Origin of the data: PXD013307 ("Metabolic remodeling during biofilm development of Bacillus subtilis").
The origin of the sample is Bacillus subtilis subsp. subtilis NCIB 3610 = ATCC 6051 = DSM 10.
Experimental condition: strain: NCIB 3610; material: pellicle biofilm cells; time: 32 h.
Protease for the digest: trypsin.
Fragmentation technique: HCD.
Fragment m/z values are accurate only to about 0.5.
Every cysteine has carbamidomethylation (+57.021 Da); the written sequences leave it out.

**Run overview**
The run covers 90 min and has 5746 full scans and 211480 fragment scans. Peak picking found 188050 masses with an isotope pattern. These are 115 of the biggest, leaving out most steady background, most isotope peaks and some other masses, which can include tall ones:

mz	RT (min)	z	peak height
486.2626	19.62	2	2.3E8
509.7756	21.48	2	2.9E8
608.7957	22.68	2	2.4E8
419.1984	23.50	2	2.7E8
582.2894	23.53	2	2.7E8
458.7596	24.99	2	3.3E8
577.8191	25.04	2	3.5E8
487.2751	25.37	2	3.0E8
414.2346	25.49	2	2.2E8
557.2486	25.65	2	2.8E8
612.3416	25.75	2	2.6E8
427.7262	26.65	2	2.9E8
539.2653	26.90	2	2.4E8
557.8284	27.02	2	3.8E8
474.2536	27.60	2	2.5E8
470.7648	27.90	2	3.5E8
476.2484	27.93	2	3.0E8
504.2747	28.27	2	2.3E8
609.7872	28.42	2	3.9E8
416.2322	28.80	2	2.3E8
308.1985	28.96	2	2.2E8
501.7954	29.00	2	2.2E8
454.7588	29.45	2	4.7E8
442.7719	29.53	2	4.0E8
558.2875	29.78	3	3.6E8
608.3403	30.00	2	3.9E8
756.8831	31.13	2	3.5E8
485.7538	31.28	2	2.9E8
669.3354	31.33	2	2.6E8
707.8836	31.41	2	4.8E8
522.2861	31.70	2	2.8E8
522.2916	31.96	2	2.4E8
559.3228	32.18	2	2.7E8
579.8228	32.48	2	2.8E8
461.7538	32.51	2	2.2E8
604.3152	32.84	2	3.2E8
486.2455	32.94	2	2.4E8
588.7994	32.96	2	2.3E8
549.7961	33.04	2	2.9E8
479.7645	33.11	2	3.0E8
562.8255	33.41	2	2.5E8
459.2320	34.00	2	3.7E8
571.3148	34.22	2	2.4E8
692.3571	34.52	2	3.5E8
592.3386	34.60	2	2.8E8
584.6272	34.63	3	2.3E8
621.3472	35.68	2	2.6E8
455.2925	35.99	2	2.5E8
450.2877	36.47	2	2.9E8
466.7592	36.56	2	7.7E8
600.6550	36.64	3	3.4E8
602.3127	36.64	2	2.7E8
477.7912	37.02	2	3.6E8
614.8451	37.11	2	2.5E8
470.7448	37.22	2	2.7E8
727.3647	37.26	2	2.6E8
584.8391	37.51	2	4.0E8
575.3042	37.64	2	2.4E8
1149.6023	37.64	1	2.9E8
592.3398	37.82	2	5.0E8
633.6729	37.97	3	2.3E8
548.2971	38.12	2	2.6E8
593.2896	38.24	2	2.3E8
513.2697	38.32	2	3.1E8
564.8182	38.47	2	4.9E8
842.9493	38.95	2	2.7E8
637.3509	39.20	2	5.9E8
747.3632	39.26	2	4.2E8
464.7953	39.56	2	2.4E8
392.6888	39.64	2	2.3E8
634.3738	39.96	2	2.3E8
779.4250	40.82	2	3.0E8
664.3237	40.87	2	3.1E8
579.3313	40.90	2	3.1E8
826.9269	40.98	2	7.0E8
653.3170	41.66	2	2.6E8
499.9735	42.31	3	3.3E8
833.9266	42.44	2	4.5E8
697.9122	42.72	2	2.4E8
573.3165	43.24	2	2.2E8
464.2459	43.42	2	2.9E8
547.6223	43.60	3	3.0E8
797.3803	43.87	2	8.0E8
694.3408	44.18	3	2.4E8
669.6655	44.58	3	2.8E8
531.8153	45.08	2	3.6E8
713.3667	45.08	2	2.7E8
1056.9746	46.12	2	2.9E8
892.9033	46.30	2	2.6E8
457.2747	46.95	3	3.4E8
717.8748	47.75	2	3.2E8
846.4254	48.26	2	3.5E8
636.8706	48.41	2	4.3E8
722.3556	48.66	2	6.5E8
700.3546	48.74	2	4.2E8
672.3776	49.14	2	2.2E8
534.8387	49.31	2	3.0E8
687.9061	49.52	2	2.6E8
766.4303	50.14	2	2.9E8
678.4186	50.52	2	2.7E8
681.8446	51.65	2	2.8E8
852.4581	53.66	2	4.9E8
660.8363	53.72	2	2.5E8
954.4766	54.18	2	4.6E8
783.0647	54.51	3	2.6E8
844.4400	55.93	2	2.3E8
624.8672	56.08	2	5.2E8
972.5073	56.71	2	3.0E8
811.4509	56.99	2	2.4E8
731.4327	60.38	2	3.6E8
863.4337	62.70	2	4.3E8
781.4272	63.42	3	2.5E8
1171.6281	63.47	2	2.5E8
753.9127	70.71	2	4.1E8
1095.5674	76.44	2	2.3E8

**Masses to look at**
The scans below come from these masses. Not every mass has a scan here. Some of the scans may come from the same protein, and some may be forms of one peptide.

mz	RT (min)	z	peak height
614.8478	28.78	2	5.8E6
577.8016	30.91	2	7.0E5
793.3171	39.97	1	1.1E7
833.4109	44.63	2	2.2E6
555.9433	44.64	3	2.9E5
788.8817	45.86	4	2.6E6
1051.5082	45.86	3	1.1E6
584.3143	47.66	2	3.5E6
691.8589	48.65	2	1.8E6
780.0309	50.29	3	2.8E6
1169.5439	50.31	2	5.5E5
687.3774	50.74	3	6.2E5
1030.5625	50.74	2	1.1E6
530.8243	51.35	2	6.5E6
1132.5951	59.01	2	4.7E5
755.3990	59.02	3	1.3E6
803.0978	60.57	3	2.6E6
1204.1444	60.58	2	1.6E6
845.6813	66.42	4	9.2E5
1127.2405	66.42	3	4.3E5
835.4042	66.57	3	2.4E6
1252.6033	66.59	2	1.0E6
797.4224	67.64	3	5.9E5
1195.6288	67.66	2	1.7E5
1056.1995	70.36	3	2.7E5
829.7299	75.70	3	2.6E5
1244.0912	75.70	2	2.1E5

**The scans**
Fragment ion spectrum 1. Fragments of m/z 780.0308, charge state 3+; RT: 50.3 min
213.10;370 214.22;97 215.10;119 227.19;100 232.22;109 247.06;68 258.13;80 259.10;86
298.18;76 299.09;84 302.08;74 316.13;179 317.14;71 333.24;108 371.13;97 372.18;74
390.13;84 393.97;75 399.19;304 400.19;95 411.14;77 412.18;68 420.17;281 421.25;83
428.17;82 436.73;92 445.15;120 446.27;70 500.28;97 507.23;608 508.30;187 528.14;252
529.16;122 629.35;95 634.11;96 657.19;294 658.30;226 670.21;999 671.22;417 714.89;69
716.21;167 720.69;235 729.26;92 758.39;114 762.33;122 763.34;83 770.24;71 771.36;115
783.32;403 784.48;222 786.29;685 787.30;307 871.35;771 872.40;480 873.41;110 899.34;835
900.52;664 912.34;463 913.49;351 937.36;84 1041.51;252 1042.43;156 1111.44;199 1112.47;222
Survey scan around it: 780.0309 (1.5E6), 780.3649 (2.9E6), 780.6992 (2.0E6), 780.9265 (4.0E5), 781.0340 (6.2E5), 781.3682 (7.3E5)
Matched peaks:
232.22 y2 +GR
333.24 y3 +T
420.17 y4 +S
507.23 y5 +S
670.21 y6 +Y
783.32 y7 +I
912.34 y8 +E
1041.51 y9 +E
720.69 y12++ +PDW
729.26 b6
786.29 b7 +G
899.34 b8 +I
1111.44 b10 +PD
215.10 y2-NH3
316.13 y3-NH3
871.35 a8
421.25 y4 isotope
508.30 y5 isotope
671.22 y6 isotope
784.48 y7 isotope
787.30 b7 isotope
1042.43 y9 isotope
Peptide: GREWEAGIPDWEEIYSSTGR, 0.99

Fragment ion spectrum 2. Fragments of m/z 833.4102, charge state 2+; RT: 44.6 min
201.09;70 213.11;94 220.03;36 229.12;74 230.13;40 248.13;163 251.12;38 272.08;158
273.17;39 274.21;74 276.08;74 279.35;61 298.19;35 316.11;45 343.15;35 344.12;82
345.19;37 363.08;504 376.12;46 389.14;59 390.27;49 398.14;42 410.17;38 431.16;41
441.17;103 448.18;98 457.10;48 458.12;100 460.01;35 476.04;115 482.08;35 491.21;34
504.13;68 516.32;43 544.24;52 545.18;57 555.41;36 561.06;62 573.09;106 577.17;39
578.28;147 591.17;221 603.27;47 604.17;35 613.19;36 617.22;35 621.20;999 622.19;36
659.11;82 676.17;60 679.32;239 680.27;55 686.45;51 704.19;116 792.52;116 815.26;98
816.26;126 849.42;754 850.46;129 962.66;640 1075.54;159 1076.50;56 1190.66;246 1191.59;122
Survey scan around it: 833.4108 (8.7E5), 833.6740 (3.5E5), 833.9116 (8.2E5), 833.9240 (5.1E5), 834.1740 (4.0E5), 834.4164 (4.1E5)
Matched peaks:
491.21 y4
578.28 y5 +S
679.32 y6 +T
792.52 y7 +L
849.42 y8 +G
962.66 y9 +I
1075.54 y10 +I
1190.66 y11 +D
248.13 b2 +SC
363.08 b3 +D
476.04 b4 +I
591.17 b5 +D
704.19 b6 +I
458.12 b4-H2O
573.09 b5-H2O
220.03 a2
448.18 a4
680.27 y6 isotope
850.46 y8 isotope
1076.50 y10 isotope
1191.59 y11 isotope
Peptide: SCDIDIIGLTSTSQR, 0.99

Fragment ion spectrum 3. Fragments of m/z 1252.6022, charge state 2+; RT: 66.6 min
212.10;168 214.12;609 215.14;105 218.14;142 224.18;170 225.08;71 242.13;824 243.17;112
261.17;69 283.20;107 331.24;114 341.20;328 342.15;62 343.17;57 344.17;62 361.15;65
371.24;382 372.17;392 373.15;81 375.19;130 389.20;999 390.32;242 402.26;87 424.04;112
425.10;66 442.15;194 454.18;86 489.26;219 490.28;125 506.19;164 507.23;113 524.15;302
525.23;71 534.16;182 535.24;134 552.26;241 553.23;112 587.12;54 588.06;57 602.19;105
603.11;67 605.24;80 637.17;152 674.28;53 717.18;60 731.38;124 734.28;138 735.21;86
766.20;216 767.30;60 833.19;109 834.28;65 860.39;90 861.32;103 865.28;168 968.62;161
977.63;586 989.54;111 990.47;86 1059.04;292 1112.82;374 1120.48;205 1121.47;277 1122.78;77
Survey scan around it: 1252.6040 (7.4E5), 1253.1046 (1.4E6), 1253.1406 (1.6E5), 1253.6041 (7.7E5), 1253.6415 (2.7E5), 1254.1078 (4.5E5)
Matched peaks:
218.14 y2 +AK
331.24 y3 +L
402.26 y4 +A
489.26 y5 +S
731.38 y7 +EI
860.39 y8 +E
989.54 y9 +E
1120.48 y10 +M
242.13 b2 +QI
389.20 b3 +F
552.26 b4 +Y
224.18 b2-H2O
371.24 b3-H2O
372.17 b3-NH3
534.16 b4-H2O
214.12 a2
361.15 a3
373.15 b3-NH3 isotope
390.32 b3 isotope
553.23 b4 isotope
990.47 y9 isotope
Peptide: QIFYPNETYEVMEEEISALAK, 0.99

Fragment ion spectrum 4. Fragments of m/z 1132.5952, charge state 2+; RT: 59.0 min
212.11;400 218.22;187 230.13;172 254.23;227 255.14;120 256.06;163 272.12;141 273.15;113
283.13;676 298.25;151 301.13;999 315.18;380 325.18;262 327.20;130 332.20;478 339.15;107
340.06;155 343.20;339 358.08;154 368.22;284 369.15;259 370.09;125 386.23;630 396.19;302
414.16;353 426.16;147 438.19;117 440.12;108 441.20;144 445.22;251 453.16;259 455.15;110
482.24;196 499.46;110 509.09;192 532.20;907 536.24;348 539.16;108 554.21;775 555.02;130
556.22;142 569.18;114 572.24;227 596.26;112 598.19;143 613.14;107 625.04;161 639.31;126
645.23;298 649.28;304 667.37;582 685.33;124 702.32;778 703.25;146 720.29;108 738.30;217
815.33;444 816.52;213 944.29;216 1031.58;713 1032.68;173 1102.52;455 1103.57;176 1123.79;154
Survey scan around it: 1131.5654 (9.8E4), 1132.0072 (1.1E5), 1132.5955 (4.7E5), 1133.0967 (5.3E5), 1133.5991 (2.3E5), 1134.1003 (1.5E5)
Matched peaks:
218.22 y2 +AK
332.20 y3 +N
445.22 y4 +I
532.20 y5 +S
645.23 y6 +L
702.32 y7 +G
815.33 y8 +L
1031.58 y10 +SE
1102.52 y11 +A
230.13 b3 +AGT
301.13 b4 +A
414.16 b5 +I
572.24 b7 +GT
685.33 b8 +I
212.11 b3-H2O
283.13 b4-H2O
396.19 b5-H2O
453.16 b6-H2O
554.21 b7-H2O
667.37 b8-H2O
738.30 b9-H2O
1123.79 prec-H2O++
555.02 b7-H2O isotope
703.25 y7 isotope
816.52 y8 isotope
1032.68 y10 isotope
1103.57 y11 isotope
Peptide: AGTAIGTIANEYASELGLSINAK, 0.99

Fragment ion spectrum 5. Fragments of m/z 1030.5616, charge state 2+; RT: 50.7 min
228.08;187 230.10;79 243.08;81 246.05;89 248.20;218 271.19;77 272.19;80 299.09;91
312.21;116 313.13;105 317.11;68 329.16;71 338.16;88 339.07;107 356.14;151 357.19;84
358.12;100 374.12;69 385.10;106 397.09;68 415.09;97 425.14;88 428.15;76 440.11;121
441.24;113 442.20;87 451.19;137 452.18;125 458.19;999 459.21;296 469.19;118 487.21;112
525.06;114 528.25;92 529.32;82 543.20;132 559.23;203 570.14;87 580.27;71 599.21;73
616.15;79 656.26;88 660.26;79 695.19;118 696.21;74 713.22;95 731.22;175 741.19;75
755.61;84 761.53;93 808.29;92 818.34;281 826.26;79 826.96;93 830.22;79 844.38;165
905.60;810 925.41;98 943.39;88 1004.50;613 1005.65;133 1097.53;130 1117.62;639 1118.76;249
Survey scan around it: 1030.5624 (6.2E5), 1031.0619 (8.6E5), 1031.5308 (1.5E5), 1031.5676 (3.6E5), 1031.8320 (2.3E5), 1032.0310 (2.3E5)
Matched peaks:
248.20 y2 +TK
458.19 y4 +PI
559.23 y5 +T
660.26 y6 +T
761.53 y7 +T
818.34 y8 +G
905.60 y9 +S
1004.50 y10 +V
1117.62 y11 +I
246.05 b3 +STG
317.11 b4 +A
374.12 b5 +G
487.21 b6 +L
616.15 b7 +E
731.22 b8 +D
844.38 b9 +I
943.39 b10 +V
230.10 y2-H2O
228.08 b3-H2O
299.09 b4-H2O
356.14 b5-H2O
469.19 b6-H2O
599.21 b7-NH3
713.22 b8-H2O
826.26 b9-H2O
925.41 b10-H2O
1005.65 y10 isotope
1118.76 y11 isotope
Peptide: STGAGLEDIVIVSGTTTPITK, 0.99

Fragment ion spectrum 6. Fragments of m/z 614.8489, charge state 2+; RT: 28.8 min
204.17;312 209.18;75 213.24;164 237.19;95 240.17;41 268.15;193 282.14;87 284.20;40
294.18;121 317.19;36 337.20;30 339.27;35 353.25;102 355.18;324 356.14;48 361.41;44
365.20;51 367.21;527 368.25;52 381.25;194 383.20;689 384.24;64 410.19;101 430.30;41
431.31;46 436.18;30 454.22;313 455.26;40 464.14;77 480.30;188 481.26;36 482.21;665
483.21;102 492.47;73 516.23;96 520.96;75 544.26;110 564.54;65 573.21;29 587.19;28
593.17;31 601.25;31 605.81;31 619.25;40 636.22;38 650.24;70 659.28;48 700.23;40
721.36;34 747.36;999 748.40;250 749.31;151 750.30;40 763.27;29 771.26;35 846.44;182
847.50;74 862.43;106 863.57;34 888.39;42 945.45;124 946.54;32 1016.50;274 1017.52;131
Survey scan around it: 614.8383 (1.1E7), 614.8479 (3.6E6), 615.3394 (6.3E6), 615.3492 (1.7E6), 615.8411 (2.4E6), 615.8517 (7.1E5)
Matched peaks:
317.19 y3 +AVK
430.30 y4 +L
659.28 y6 +TQ
888.39 y9 +GGD
945.45 y10 +G
1016.50 y11 +A
213.24 b2 +VI
284.20 b3 +A
946.54 y10 isotope
1017.52 y11 isotope
Peptide: VIAGGGDTQLAVK, 0.90

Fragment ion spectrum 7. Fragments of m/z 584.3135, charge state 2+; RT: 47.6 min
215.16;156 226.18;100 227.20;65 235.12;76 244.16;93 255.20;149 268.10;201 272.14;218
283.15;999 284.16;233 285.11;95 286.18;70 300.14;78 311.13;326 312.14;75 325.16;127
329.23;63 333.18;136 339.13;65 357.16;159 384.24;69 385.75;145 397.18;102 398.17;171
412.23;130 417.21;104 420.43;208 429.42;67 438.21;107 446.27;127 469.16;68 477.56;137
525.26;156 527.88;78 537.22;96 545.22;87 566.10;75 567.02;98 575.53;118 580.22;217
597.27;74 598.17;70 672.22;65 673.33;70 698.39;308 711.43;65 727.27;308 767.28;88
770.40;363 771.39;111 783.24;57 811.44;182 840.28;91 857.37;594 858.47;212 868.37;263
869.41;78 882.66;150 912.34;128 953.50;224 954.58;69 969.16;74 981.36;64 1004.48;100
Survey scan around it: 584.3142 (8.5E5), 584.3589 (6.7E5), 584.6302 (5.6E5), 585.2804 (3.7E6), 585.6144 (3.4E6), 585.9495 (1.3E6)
Matched peaks:
333.18 y2 +WK
446.27 y3 +L
545.22 y4 +V
673.33 y5 +Q
770.40 y6 +P
385.75 y6++
857.37 y7 +S
311.13 b2 +YF
398.17 b3 +S
283.15 a2
1004.48 y8 or b8-NH3
575.53 prec-H2O++
771.39 y6 isotope
858.47 y7 isotope
Peptide: YFSPQVLWK, 0.99

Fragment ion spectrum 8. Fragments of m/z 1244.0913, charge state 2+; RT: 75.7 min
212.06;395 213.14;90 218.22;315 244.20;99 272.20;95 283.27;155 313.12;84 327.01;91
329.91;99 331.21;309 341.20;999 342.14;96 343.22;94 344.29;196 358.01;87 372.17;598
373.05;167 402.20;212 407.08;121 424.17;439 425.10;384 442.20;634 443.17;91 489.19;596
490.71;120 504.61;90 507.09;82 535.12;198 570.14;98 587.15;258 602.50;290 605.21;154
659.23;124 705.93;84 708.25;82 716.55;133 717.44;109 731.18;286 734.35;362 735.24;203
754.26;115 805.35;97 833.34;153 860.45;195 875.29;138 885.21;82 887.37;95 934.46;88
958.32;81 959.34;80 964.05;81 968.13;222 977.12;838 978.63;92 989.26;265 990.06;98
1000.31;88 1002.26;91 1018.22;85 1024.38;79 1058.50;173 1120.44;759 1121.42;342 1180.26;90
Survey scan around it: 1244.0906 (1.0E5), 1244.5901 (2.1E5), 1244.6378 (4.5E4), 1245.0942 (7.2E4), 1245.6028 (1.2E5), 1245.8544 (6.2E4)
Relative to scan 3, this peptide measures about 17.02 Da lighter. Shared peaks include scan 3's y2, y3, y4, y5, y7, y8, y9 and y10. Shifted by that mass: scan 3's b3 to 372.17, b4 to 535.12.
Matched peaks:
218.22 y2 +AK
331.21 y3 +L
402.20 y4 +A
489.19 y5 +S
602.50 y6 +I
731.18 y7 +E
860.45 y8 +E
989.26 y9 +E
1120.44 y10 +M
977.12 y17++
1058.50 y18++ +Y
372.17 b3 +[Gln->pyro-Glu]-QIF
535.12 b4 +Y
875.29 b7 +PNE
313.12 y3-H2O
958.32 b8-H2O
344.29 a3
507.09 a4
373.05 b3 isotope
990.06 y9 isotope
1121.42 y10 isotope
Peptide: [Gln->pyro-Glu]-QIFYPNETYEVMEEEISALAK, 0.99

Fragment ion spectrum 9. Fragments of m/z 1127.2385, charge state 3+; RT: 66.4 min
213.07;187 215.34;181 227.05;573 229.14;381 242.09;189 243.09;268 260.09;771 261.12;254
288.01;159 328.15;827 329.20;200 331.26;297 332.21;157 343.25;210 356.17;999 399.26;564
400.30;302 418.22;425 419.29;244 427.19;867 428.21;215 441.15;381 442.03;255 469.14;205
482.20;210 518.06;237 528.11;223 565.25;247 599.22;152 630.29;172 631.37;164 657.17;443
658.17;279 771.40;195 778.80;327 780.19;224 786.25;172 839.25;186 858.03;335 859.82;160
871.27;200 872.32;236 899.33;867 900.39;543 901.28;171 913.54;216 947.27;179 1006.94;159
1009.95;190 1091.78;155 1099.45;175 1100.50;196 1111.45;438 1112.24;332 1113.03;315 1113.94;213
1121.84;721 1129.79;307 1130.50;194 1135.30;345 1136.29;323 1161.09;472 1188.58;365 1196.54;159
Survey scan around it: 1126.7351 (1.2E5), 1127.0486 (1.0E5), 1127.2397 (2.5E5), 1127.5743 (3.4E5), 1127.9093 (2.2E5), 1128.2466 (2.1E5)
Against scan 1, this peptide measures about 1041.62 Da heavier. Recurring here: that scan's b7, b8 and b10.
Matched peaks:
260.09 y2 +LK
331.26 y3 +A
418.22 y4 +S
565.25 y5 +F
947.27 y9
1135.30 y20++
343.25 b3 +GRE
786.25 b7
899.33 b8 +I
1111.45 b10 +PD
242.09 y2-H2O
243.09 y2-NH3
630.29 a5
900.39 b8 isotope
Peptide: GREWEAGIPDWEEIYSSTGRLPTALFSALK, 0.90

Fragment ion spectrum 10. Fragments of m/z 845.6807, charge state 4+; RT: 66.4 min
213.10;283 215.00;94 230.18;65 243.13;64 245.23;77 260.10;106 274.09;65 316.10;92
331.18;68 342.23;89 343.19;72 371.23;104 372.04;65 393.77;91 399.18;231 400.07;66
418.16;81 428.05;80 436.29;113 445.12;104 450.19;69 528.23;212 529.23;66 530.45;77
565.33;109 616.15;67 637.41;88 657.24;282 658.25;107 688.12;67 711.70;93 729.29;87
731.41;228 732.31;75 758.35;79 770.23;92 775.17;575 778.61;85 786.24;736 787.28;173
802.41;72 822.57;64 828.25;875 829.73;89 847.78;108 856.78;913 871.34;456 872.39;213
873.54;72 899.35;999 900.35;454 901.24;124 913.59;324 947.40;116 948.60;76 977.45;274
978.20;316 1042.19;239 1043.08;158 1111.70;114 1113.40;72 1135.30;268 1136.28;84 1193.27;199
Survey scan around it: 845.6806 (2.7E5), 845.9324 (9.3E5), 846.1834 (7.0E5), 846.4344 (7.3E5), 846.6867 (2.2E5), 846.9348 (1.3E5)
The same neutral mass as scan 9, at another charge and at about the same time. The peaks in common include that scan's b7, b8, y2, y3, y4, y5, y9 and y20++.
Matched peaks:
260.10 y2 +LK
331.18 y3 +A
418.16 y4 +S
565.33 y5 +F
947.40 y9
637.41 y12++ +GRL
688.12 y13++ +T
775.17 y15++ +SS
856.78 y16++ +Y
977.45 y18++ +EI
1042.19 y19++ +E
1135.30 y20++ +W
729.29 b6
786.24 b7 +G
393.77 b7++
899.35 b8 +I
450.19 b8++
778.61 b13++
243.13 y2-NH3
758.35 a7
871.34 a8
731.41 y7-H2O or y14++
787.28 b7 isotope
900.35 b8 isotope
948.60 y9 isotope
Peptide: GREWEAGIPDWEEIYSSTGRLPTALFSALK, 0.99

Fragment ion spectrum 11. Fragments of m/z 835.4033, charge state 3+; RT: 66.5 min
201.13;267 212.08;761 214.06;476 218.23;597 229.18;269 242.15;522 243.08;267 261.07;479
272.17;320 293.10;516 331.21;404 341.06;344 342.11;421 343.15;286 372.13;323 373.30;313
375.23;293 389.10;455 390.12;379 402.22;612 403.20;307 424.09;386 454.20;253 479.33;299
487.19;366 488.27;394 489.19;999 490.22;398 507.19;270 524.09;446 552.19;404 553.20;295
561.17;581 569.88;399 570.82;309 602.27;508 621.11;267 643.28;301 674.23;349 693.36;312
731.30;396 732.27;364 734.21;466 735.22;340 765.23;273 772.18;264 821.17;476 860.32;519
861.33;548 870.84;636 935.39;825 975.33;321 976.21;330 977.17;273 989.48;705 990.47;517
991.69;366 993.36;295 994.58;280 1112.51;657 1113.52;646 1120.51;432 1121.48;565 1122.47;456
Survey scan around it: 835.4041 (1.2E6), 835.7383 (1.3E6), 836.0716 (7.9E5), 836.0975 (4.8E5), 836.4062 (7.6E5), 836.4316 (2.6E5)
Same neutral mass as scan 3, in a different charge state and at about the same time. The peaks in common include scan 3's y2, y3, y4, y5, y7, y8, y9 and y10.
Matched peaks:
218.23 y2 +AK
331.21 y3 +L
402.22 y4 +A
489.19 y5 +S
602.27 y6 +I
731.30 y7 +E
860.32 y8 +E
989.48 y9 +E
1120.51 y10 +M
561.17 y10++
242.15 b2 +QI
389.10 b3 +F
552.19 b4 +Y
993.36 b8
643.28 b10++ +YE
201.13 y2-NH3
214.06 a2
490.22 y5 isotope
990.47 y9 isotope
Peptide: QIFYPNETYEVMEEEISALAK, 0.99

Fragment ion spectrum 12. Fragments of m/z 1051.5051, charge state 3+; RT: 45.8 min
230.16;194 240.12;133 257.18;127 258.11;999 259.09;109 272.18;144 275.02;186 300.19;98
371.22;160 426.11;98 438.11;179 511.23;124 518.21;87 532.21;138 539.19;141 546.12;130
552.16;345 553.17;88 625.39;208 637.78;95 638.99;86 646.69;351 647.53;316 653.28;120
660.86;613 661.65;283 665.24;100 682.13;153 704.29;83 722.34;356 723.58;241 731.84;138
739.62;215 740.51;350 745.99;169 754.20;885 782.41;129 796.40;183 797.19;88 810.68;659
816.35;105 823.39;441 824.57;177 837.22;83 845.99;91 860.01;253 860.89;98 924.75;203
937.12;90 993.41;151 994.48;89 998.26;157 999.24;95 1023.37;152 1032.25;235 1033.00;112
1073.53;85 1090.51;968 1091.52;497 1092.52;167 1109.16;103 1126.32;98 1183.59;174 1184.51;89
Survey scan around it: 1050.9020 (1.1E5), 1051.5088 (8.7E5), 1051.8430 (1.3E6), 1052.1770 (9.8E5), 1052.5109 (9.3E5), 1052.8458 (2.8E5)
Matched peaks:
275.02 y2 +QK
438.11 y3 +Y
552.16 y4 +N
665.24 y5 +L
722.34 y6 +G
823.39 y7 +T
993.41 y9 +GI
1090.51 y10 +P
653.28 y12++ +TN
258.11 b2 +AW
371.22 b3 +L
782.41 b6 +NCH
998.26 b8 +TD
1126.32 b9 +Q
1183.59 b10 +G
660.86 b11++ +H
810.68 b13++ +WL
860.01 b14++ +V
924.75 b15++ +E
1032.25 b17++ +TN
1109.16 b19++ +PG
257.18 y2-H2O
704.29 y6-H2O
1073.53 y10-NH3
240.12 b2-H2O
230.16 a2
754.20 b12++ or a6
553.17 y4 isotope
824.57 y7 isotope
994.48 y9 isotope
999.24 b8 isotope
1091.52 y10 isotope
1184.51 b10 isotope
Peptide: AWLNCHTDQGHWLVETNPGITGLNYQK, 0.99

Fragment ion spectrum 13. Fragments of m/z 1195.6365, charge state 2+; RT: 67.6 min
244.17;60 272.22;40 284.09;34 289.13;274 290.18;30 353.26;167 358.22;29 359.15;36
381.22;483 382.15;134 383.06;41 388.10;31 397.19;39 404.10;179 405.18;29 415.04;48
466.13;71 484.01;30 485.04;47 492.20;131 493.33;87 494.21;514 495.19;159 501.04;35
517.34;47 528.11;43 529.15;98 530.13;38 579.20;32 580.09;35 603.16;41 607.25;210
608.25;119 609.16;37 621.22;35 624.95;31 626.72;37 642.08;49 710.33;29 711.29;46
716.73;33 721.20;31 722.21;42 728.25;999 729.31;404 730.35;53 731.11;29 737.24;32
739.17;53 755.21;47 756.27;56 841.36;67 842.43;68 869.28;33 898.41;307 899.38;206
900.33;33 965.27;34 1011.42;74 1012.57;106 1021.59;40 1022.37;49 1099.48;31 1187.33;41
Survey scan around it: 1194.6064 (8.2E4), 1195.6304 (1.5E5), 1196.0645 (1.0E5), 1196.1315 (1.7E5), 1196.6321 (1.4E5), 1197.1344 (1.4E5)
Matched peaks:
289.13 y2 +NR
404.10 y3 +D
517.34 y4 +I
728.25 y6 +PN
841.36 y7 +L
898.41 y8 +G
1011.42 y9 +L
381.22 b4
494.21 b5 +L
607.25 b6 +I
1021.59 b10
710.33 y6-H2O
711.29 y6-NH3
466.13 a5
382.15 b4 isotope
405.18 y3 isotope
495.19 b5 isotope
729.31 y6 isotope
899.38 y8 isotope
Peptide: [Gln->pyro-Glu]-QGIVLIDQNGNPFLGLPNIDNR, 0.90

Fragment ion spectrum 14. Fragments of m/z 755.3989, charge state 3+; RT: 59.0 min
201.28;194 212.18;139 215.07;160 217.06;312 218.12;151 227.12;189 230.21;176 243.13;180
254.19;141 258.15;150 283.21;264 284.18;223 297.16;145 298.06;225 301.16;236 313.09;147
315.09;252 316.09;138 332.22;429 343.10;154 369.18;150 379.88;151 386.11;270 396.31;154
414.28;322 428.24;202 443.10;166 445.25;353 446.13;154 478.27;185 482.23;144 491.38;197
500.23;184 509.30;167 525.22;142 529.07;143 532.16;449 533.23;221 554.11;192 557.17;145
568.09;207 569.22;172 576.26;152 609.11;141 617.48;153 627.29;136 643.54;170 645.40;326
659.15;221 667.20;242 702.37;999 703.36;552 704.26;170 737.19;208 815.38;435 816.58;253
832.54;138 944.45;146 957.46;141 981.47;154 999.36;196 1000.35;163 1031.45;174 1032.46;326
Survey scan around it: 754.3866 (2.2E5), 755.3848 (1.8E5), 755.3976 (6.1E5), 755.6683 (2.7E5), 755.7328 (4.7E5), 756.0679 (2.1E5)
The same neutral mass as scan 4, in a different charge state and at about the same time. The peaks in common include that scan's b5, y3, y4, y5, y6, y7, y8 and y10.
Matched peaks:
332.22 y3 +NAK
445.25 y4 +I
532.16 y5 +S
645.40 y6 +L
702.37 y7 +G
815.38 y8 +L
944.45 y9 +E
1031.45 y10 +S
230.21 b3 +AGT
301.16 b4 +A
414.28 b5 +I
999.36 b11
500.23 b11++
617.48 b13++ +YA
315.09 y3-NH3
428.24 y4-NH3
491.38 b11-H2O++
703.36 y7 isotope
816.58 y8 isotope
Peptide: AGTAIGTIANEYASELGLSINAK, 0.99

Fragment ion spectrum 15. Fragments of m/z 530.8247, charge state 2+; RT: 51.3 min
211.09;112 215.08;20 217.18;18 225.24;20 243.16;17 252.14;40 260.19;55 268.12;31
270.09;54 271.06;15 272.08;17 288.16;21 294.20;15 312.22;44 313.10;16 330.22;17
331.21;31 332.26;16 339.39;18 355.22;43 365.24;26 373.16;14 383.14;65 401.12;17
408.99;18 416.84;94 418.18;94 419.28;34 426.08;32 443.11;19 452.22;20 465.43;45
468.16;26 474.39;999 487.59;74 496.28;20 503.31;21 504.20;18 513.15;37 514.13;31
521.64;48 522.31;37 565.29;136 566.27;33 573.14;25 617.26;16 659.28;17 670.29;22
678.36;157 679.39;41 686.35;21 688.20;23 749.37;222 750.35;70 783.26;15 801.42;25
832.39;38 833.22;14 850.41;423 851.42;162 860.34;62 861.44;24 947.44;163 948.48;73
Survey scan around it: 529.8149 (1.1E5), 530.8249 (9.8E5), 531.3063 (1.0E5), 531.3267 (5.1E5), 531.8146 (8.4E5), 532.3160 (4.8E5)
Compared with scan 9, the neutral mass is about 2319.06 Da lighter. The peaks in common include that scan's y2, y3, y4, y5 and y9.
Matched peaks:
260.19 y2 +LK
331.21 y3 +A
418.18 y4 +S
565.29 y5 +F
678.36 y6 +L
749.37 y7 +A
850.41 y8 +T
947.44 y9 +P
474.39 y9++
211.09 b2 +LP
312.22 b3 +T
383.14 b4 +A
496.28 b5 +L
801.42 b8 +FSA
832.39 y8-H2O
416.84 y8-H2O++
365.24 b4-H2O
355.22 a4
419.28 y4 isotope
566.27 y5 isotope
679.39 y6 isotope
750.35 y7 isotope
833.22 y8-H2O isotope
851.42 y8 isotope
948.48 y9 isotope
Peptide: LPTALFSALK, 0.99

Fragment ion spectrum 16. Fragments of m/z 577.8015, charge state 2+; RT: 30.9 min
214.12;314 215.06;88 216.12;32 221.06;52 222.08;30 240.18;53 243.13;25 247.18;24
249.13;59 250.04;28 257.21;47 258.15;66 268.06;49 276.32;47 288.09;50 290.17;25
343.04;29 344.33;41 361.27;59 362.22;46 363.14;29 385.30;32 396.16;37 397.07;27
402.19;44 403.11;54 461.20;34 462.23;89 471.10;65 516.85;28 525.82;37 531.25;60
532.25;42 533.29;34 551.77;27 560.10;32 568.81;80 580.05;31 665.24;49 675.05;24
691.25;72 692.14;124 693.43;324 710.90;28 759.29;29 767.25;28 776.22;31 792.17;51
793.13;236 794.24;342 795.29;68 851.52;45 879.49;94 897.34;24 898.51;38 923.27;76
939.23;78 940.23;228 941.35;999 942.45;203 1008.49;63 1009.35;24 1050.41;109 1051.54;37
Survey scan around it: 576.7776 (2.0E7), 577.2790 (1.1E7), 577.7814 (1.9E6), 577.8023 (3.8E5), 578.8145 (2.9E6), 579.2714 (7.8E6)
Matched peaks:
276.32 y2 +EK
462.23 y3 +W
759.29 y6 +PSL
268.06 b2 +[Gln->pyro-Glu]-QR
396.16 b3 +Q
693.43 b6 +PSL
879.49 b7 +W
1008.49 b8 +E
258.15 y2-H2O
240.18 a2
568.81 prec-H2O++
1009.35 b8 isotope
Peptide: [Gln->pyro-Glu]-QRQPSLWEK, 0.99

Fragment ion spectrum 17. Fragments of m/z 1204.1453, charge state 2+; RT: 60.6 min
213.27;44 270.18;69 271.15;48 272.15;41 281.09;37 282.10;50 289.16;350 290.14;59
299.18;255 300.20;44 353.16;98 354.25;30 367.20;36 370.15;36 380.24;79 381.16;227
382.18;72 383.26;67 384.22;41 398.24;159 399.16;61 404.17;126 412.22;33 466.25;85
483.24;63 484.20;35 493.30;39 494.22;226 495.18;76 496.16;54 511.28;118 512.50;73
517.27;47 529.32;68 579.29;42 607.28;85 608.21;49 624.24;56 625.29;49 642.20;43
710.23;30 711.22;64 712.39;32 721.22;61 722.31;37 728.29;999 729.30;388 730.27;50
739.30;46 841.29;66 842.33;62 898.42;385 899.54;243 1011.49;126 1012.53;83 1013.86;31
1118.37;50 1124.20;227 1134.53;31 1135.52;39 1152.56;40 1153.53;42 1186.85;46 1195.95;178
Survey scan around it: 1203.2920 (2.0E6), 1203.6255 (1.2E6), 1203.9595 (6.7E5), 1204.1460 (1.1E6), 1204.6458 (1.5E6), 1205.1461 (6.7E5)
Against scan 13, this peptide measures about 17.02 Da heavier. Shared peaks include that scan's y2, y3, y4, y6, y7, y8 and y9. Moved by the same mass: that scan's b4 to 398.24, b5 to 511.28, b6 to 624.24.
Matched peaks:
289.16 y2 +NR
404.17 y3 +D
517.27 y4 +I
728.29 y6 +PN
841.29 y7 +L
898.42 y8 +G
1011.49 y9 +L
299.18 b3 +QGI
398.24 b4 +V
511.28 b5 +L
624.24 b6 +I
739.30 b7 +D
1152.56 b11
710.23 y6-H2O
281.09 b3-H2O
282.10 b3-NH3
380.24 b4-H2O
381.16 b4-NH3
493.30 b5-H2O
494.22 b5-NH3
607.28 b6-NH3
1134.53 b11-H2O
1135.52 b11-NH3
370.15 a4
483.24 a5
1195.95 prec-NH3++
382.18 b4-NH3 isotope
399.16 b4 isotope
495.18 b5-NH3 isotope
729.30 y6 isotope
899.54 y8 isotope
1012.53 y9 isotope
Peptide: QGIVLIDQNGNPFLGLPNIDNR, 0.99

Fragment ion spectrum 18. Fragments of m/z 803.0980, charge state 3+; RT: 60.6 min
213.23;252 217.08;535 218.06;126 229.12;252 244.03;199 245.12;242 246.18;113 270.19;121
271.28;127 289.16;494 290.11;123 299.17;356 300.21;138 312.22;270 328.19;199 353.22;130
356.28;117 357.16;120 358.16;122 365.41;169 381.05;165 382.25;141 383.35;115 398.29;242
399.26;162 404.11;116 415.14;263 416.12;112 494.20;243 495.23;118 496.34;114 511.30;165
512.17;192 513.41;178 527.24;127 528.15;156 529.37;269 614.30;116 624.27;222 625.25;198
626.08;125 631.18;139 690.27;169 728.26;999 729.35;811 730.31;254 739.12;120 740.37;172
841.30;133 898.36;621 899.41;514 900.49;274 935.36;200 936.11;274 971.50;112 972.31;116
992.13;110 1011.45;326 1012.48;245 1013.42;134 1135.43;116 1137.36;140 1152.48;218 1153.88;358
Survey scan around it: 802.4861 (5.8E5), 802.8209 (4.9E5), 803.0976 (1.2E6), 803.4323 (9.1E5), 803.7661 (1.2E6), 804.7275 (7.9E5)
Same neutral mass as scan 17, at another charge and at about the same time. The peaks in common include that scan's b6, b11, y2, y3, y6, y7, y8 and y9.
Matched peaks:
289.16 y2 +NR
404.11 y3 +D
631.18 y5 +NI
728.26 y6 +P
841.30 y7 +L
898.36 y8 +G
1011.45 y9 +L
299.17 b3 +QGI
398.29 b4 +V
511.30 b5 +L
624.27 b6 +I
1152.48 b11
494.20 b5-NH3
1012.48 y9 isotope
Peptide: QGIVLIDQNGNPFLGLPNIDNR, 0.99

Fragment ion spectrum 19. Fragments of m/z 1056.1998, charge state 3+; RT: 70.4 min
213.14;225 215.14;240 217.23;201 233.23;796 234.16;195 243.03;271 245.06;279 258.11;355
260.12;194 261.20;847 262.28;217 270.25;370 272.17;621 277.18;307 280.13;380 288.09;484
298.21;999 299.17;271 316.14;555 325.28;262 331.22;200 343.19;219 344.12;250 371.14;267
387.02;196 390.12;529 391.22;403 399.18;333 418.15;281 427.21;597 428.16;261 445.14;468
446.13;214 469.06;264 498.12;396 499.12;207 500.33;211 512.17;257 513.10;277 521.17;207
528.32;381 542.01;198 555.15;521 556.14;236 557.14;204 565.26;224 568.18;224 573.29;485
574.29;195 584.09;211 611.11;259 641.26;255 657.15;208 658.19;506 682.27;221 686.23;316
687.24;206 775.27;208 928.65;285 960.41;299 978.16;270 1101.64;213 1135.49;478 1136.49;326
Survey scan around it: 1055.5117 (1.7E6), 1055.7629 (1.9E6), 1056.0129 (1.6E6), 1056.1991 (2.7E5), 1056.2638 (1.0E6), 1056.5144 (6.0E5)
Compared with scan 9, this peptide measures about 213.12 Da lighter. Shared peaks include that scan's y2, y3, y4, y5 and y20++. Shifted by that mass: scan 9's b7 to 573.29 (b5 here), b8 to 686.23 (b6 here).
Matched peaks:
260.12 y2 +LK
331.22 y3 +A
418.15 y4 +S
565.26 y5 +F
775.27 y15++
1135.49 y20++
316.14 b2 +EW
445.14 b3 +E
573.29 b5 +AG
686.23 b6 +I
1101.64 b19-H2O++
288.09 a2
574.29 b5 isotope
Peptide: EWEAGIPDWEEIYSSTGRLPTALFSALK, 0.90

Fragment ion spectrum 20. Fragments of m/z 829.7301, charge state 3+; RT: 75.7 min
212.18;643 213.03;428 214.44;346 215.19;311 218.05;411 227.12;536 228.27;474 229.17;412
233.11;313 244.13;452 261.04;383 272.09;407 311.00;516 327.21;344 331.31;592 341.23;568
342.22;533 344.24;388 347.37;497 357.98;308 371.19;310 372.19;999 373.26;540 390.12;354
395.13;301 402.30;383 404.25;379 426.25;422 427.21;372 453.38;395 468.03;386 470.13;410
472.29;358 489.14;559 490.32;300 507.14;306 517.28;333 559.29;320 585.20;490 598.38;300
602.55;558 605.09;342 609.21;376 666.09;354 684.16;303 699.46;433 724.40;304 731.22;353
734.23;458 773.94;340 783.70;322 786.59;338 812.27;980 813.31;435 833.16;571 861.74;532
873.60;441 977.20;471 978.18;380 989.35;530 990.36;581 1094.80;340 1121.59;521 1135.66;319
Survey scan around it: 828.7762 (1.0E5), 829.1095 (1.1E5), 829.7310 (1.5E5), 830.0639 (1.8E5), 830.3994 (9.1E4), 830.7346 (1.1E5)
Same neutral mass as scan 8, in a different charge state and at about the same time. Shared peaks include scan 8's b3, y2, y3, y4, y5, y6, y9 and y17++.
Matched peaks:
218.05 y2 +AK
331.31 y3 +L
402.30 y4 +A
489.14 y5 +S
602.55 y6 +I
989.35 y9 +EEE
977.20 y17++
372.19 b3 +[Gln->pyro-Glu]-QIF
1135.66 b19++
344.24 a3
Peptide: [Gln->pyro-Glu]-QIFYPNETYEVMEEEISALAK, 0.90

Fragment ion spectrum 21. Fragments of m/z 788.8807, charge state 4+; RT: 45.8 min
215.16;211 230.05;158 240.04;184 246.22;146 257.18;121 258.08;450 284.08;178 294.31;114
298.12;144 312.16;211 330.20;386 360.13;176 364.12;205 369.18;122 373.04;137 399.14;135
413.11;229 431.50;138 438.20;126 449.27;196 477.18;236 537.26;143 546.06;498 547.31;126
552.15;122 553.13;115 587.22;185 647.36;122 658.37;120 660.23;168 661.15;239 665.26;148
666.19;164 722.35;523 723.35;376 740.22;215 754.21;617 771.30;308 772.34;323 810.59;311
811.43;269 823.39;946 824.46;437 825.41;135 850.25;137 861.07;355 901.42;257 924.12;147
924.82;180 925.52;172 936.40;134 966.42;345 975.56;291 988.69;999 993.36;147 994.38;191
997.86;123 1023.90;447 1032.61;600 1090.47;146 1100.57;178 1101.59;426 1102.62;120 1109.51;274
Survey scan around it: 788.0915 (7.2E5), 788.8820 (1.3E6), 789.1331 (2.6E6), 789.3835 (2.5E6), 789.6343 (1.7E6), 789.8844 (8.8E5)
The same neutral mass as scan 12, in a different charge state and at about the same time. The peaks in common include scan 12's b15++, y3, y4, y5, y6, y7, y9 and y10.
Matched peaks:
438.20 y3 +YQK
552.15 y4 +N
665.26 y5 +L
722.35 y6 +G
823.39 y7 +T
936.40 y8 +I
993.36 y9 +G
1090.47 y10 +P
546.06 y10++
258.08 b2 +AW
810.59 b13++
924.82 b15++ +VE
257.18 y2-H2O
647.36 y5-H2O
240.04 b2-H2O
230.05 a2
824.46 y7 isotope
Peptide: AWLNCHTDQGHWLVETNPGITGLNYQK, 0.99

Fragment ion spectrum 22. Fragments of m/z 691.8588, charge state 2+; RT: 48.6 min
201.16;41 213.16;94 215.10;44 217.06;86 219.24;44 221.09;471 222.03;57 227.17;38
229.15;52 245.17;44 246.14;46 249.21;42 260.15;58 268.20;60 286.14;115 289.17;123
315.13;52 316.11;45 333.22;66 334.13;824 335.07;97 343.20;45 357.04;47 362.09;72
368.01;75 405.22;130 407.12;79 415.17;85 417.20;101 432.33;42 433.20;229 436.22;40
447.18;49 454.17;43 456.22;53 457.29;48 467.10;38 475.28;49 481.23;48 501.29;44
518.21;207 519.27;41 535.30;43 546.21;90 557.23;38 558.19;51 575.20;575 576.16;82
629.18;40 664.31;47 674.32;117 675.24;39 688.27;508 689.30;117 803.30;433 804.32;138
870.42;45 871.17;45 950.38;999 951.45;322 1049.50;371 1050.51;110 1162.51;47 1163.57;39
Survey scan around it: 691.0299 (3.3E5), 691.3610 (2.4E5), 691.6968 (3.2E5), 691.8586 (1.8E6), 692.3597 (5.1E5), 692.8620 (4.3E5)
Matched peaks:
246.14 y2 +AR
417.20 y4 +GN
518.21 y5 +T
575.20 y6 +G
688.27 y7 +I
803.30 y8 +D
950.38 y9 +F
1049.50 y10 +V
1162.51 y11 +L
221.09 b2 +GY
334.13 b3 +L
433.20 b4 +V
229.15 y2-NH3
343.20 y3-NH3
501.29 y5-NH3
557.23 y6-H2O
558.19 y6-NH3
415.17 b4-H2O
405.22 a4
519.27 y5 isotope
576.16 y6 isotope
689.30 y7 isotope
804.32 y8 isotope
951.45 y9 isotope
1050.51 y10 isotope
1163.57 y11 isotope
Peptide: GYLVFDIGTGNAR, 0.99

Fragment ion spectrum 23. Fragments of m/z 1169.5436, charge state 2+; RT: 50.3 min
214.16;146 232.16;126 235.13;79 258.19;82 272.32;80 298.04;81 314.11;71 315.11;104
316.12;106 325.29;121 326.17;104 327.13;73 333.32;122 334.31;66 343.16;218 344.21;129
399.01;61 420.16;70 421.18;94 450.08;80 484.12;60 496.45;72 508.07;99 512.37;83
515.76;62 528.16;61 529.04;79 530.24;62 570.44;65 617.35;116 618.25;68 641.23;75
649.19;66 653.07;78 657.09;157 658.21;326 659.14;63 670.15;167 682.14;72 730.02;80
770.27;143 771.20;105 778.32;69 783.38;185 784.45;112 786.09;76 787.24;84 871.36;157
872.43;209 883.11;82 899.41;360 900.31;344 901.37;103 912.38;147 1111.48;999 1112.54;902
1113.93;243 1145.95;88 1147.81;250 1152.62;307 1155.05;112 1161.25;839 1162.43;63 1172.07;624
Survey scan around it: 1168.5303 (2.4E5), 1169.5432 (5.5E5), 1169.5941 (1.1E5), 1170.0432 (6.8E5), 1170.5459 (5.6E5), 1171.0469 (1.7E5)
The same neutral mass as scan 1, at another charge and at about the same time. The peaks in common include that scan's b8, b10, y2, y4, y6, y7 and y8.
Matched peaks:
232.16 y2 +GR
420.16 y4 +ST
670.15 y6 +YS
783.38 y7 +I
912.38 y8 +E
214.16 b2 +GR
343.16 b3 +E
658.21 b5 +WE
899.41 b8 +AGI
1111.48 b10 +PD
778.32 b13++ +WEE
316.12 y3-NH3
325.29 b3-H2O
641.23 b5-NH3
871.36 a8
315.11 a3 or y3-H2O
659.14 b5 isotope
784.45 y7 isotope
Peptide: GREWEAGIPDWEEIYSSTGR, 0.99

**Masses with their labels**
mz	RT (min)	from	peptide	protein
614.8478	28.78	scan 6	VIAGGGDTQLAVK	yoaC
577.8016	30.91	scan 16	[Gln->pyro-Glu]-QRQPSLWEK	yoaC
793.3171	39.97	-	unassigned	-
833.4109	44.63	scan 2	SCDIDIIGLTSTSQR	yoaC
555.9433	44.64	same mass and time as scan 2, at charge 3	SCDIDIIGLTSTSQR	yoaC
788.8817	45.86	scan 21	AWLNCHTDQGHWLVETNPGITGLNYQK	yoaC
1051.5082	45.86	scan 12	AWLNCHTDQGHWLVETNPGITGLNYQK	yoaC
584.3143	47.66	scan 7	YFSPQVLWK	yoaC
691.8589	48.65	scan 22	GYLVFDIGTGNAR	yoaC
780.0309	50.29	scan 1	GREWEAGIPDWEEIYSSTGR	yoaC
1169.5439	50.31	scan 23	GREWEAGIPDWEEIYSSTGR	yoaC
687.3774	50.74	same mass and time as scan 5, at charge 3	STGAGLEDIVIVSGTTTPITK	yoaC
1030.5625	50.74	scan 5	STGAGLEDIVIVSGTTTPITK	yoaC
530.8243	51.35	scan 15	LPTALFSALK	yoaC
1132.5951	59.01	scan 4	AGTAIGTIANEYASELGLSINAK	yoaC
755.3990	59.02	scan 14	AGTAIGTIANEYASELGLSINAK	yoaC
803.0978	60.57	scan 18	QGIVLIDQNGNPFLGLPNIDNR	yoaC
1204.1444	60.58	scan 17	QGIVLIDQNGNPFLGLPNIDNR	yoaC
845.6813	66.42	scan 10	GREWEAGIPDWEEIYSSTGRLPTALFSALK	yoaC
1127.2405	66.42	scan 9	GREWEAGIPDWEEIYSSTGRLPTALFSALK	yoaC
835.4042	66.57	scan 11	QIFYPNETYEVMEEEISALAK	yoaC
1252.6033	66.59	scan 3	QIFYPNETYEVMEEEISALAK	yoaC
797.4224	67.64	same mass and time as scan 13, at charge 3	[Gln->pyro-Glu]-QGIVLIDQNGNPFLGLPNIDNR	yoaC
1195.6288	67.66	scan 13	[Gln->pyro-Glu]-QGIVLIDQNGNPFLGLPNIDNR	yoaC
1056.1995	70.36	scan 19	EWEAGIPDWEEIYSSTGRLPTALFSALK	yoaC
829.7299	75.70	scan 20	[Gln->pyro-Glu]-QIFYPNETYEVMEEEISALAK	yoaC
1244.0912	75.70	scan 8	[Gln->pyro-Glu]-QIFYPNETYEVMEEEISALAK	yoaC

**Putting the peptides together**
- Scans 1, 2, 3, 4, 5, 6, 7, 8, 9, 10, 11, 12, 13, 14, 15, 16, 17, 18, 19, 20, 21, 22 and 23: 14 peptides of Putative sugar kinase YoaC (yoaC, O34861). These scans cover residues 6-18, 49-57, 70-136, 142-150, 210-266, 278-304 and 307-327 of its 487 residues.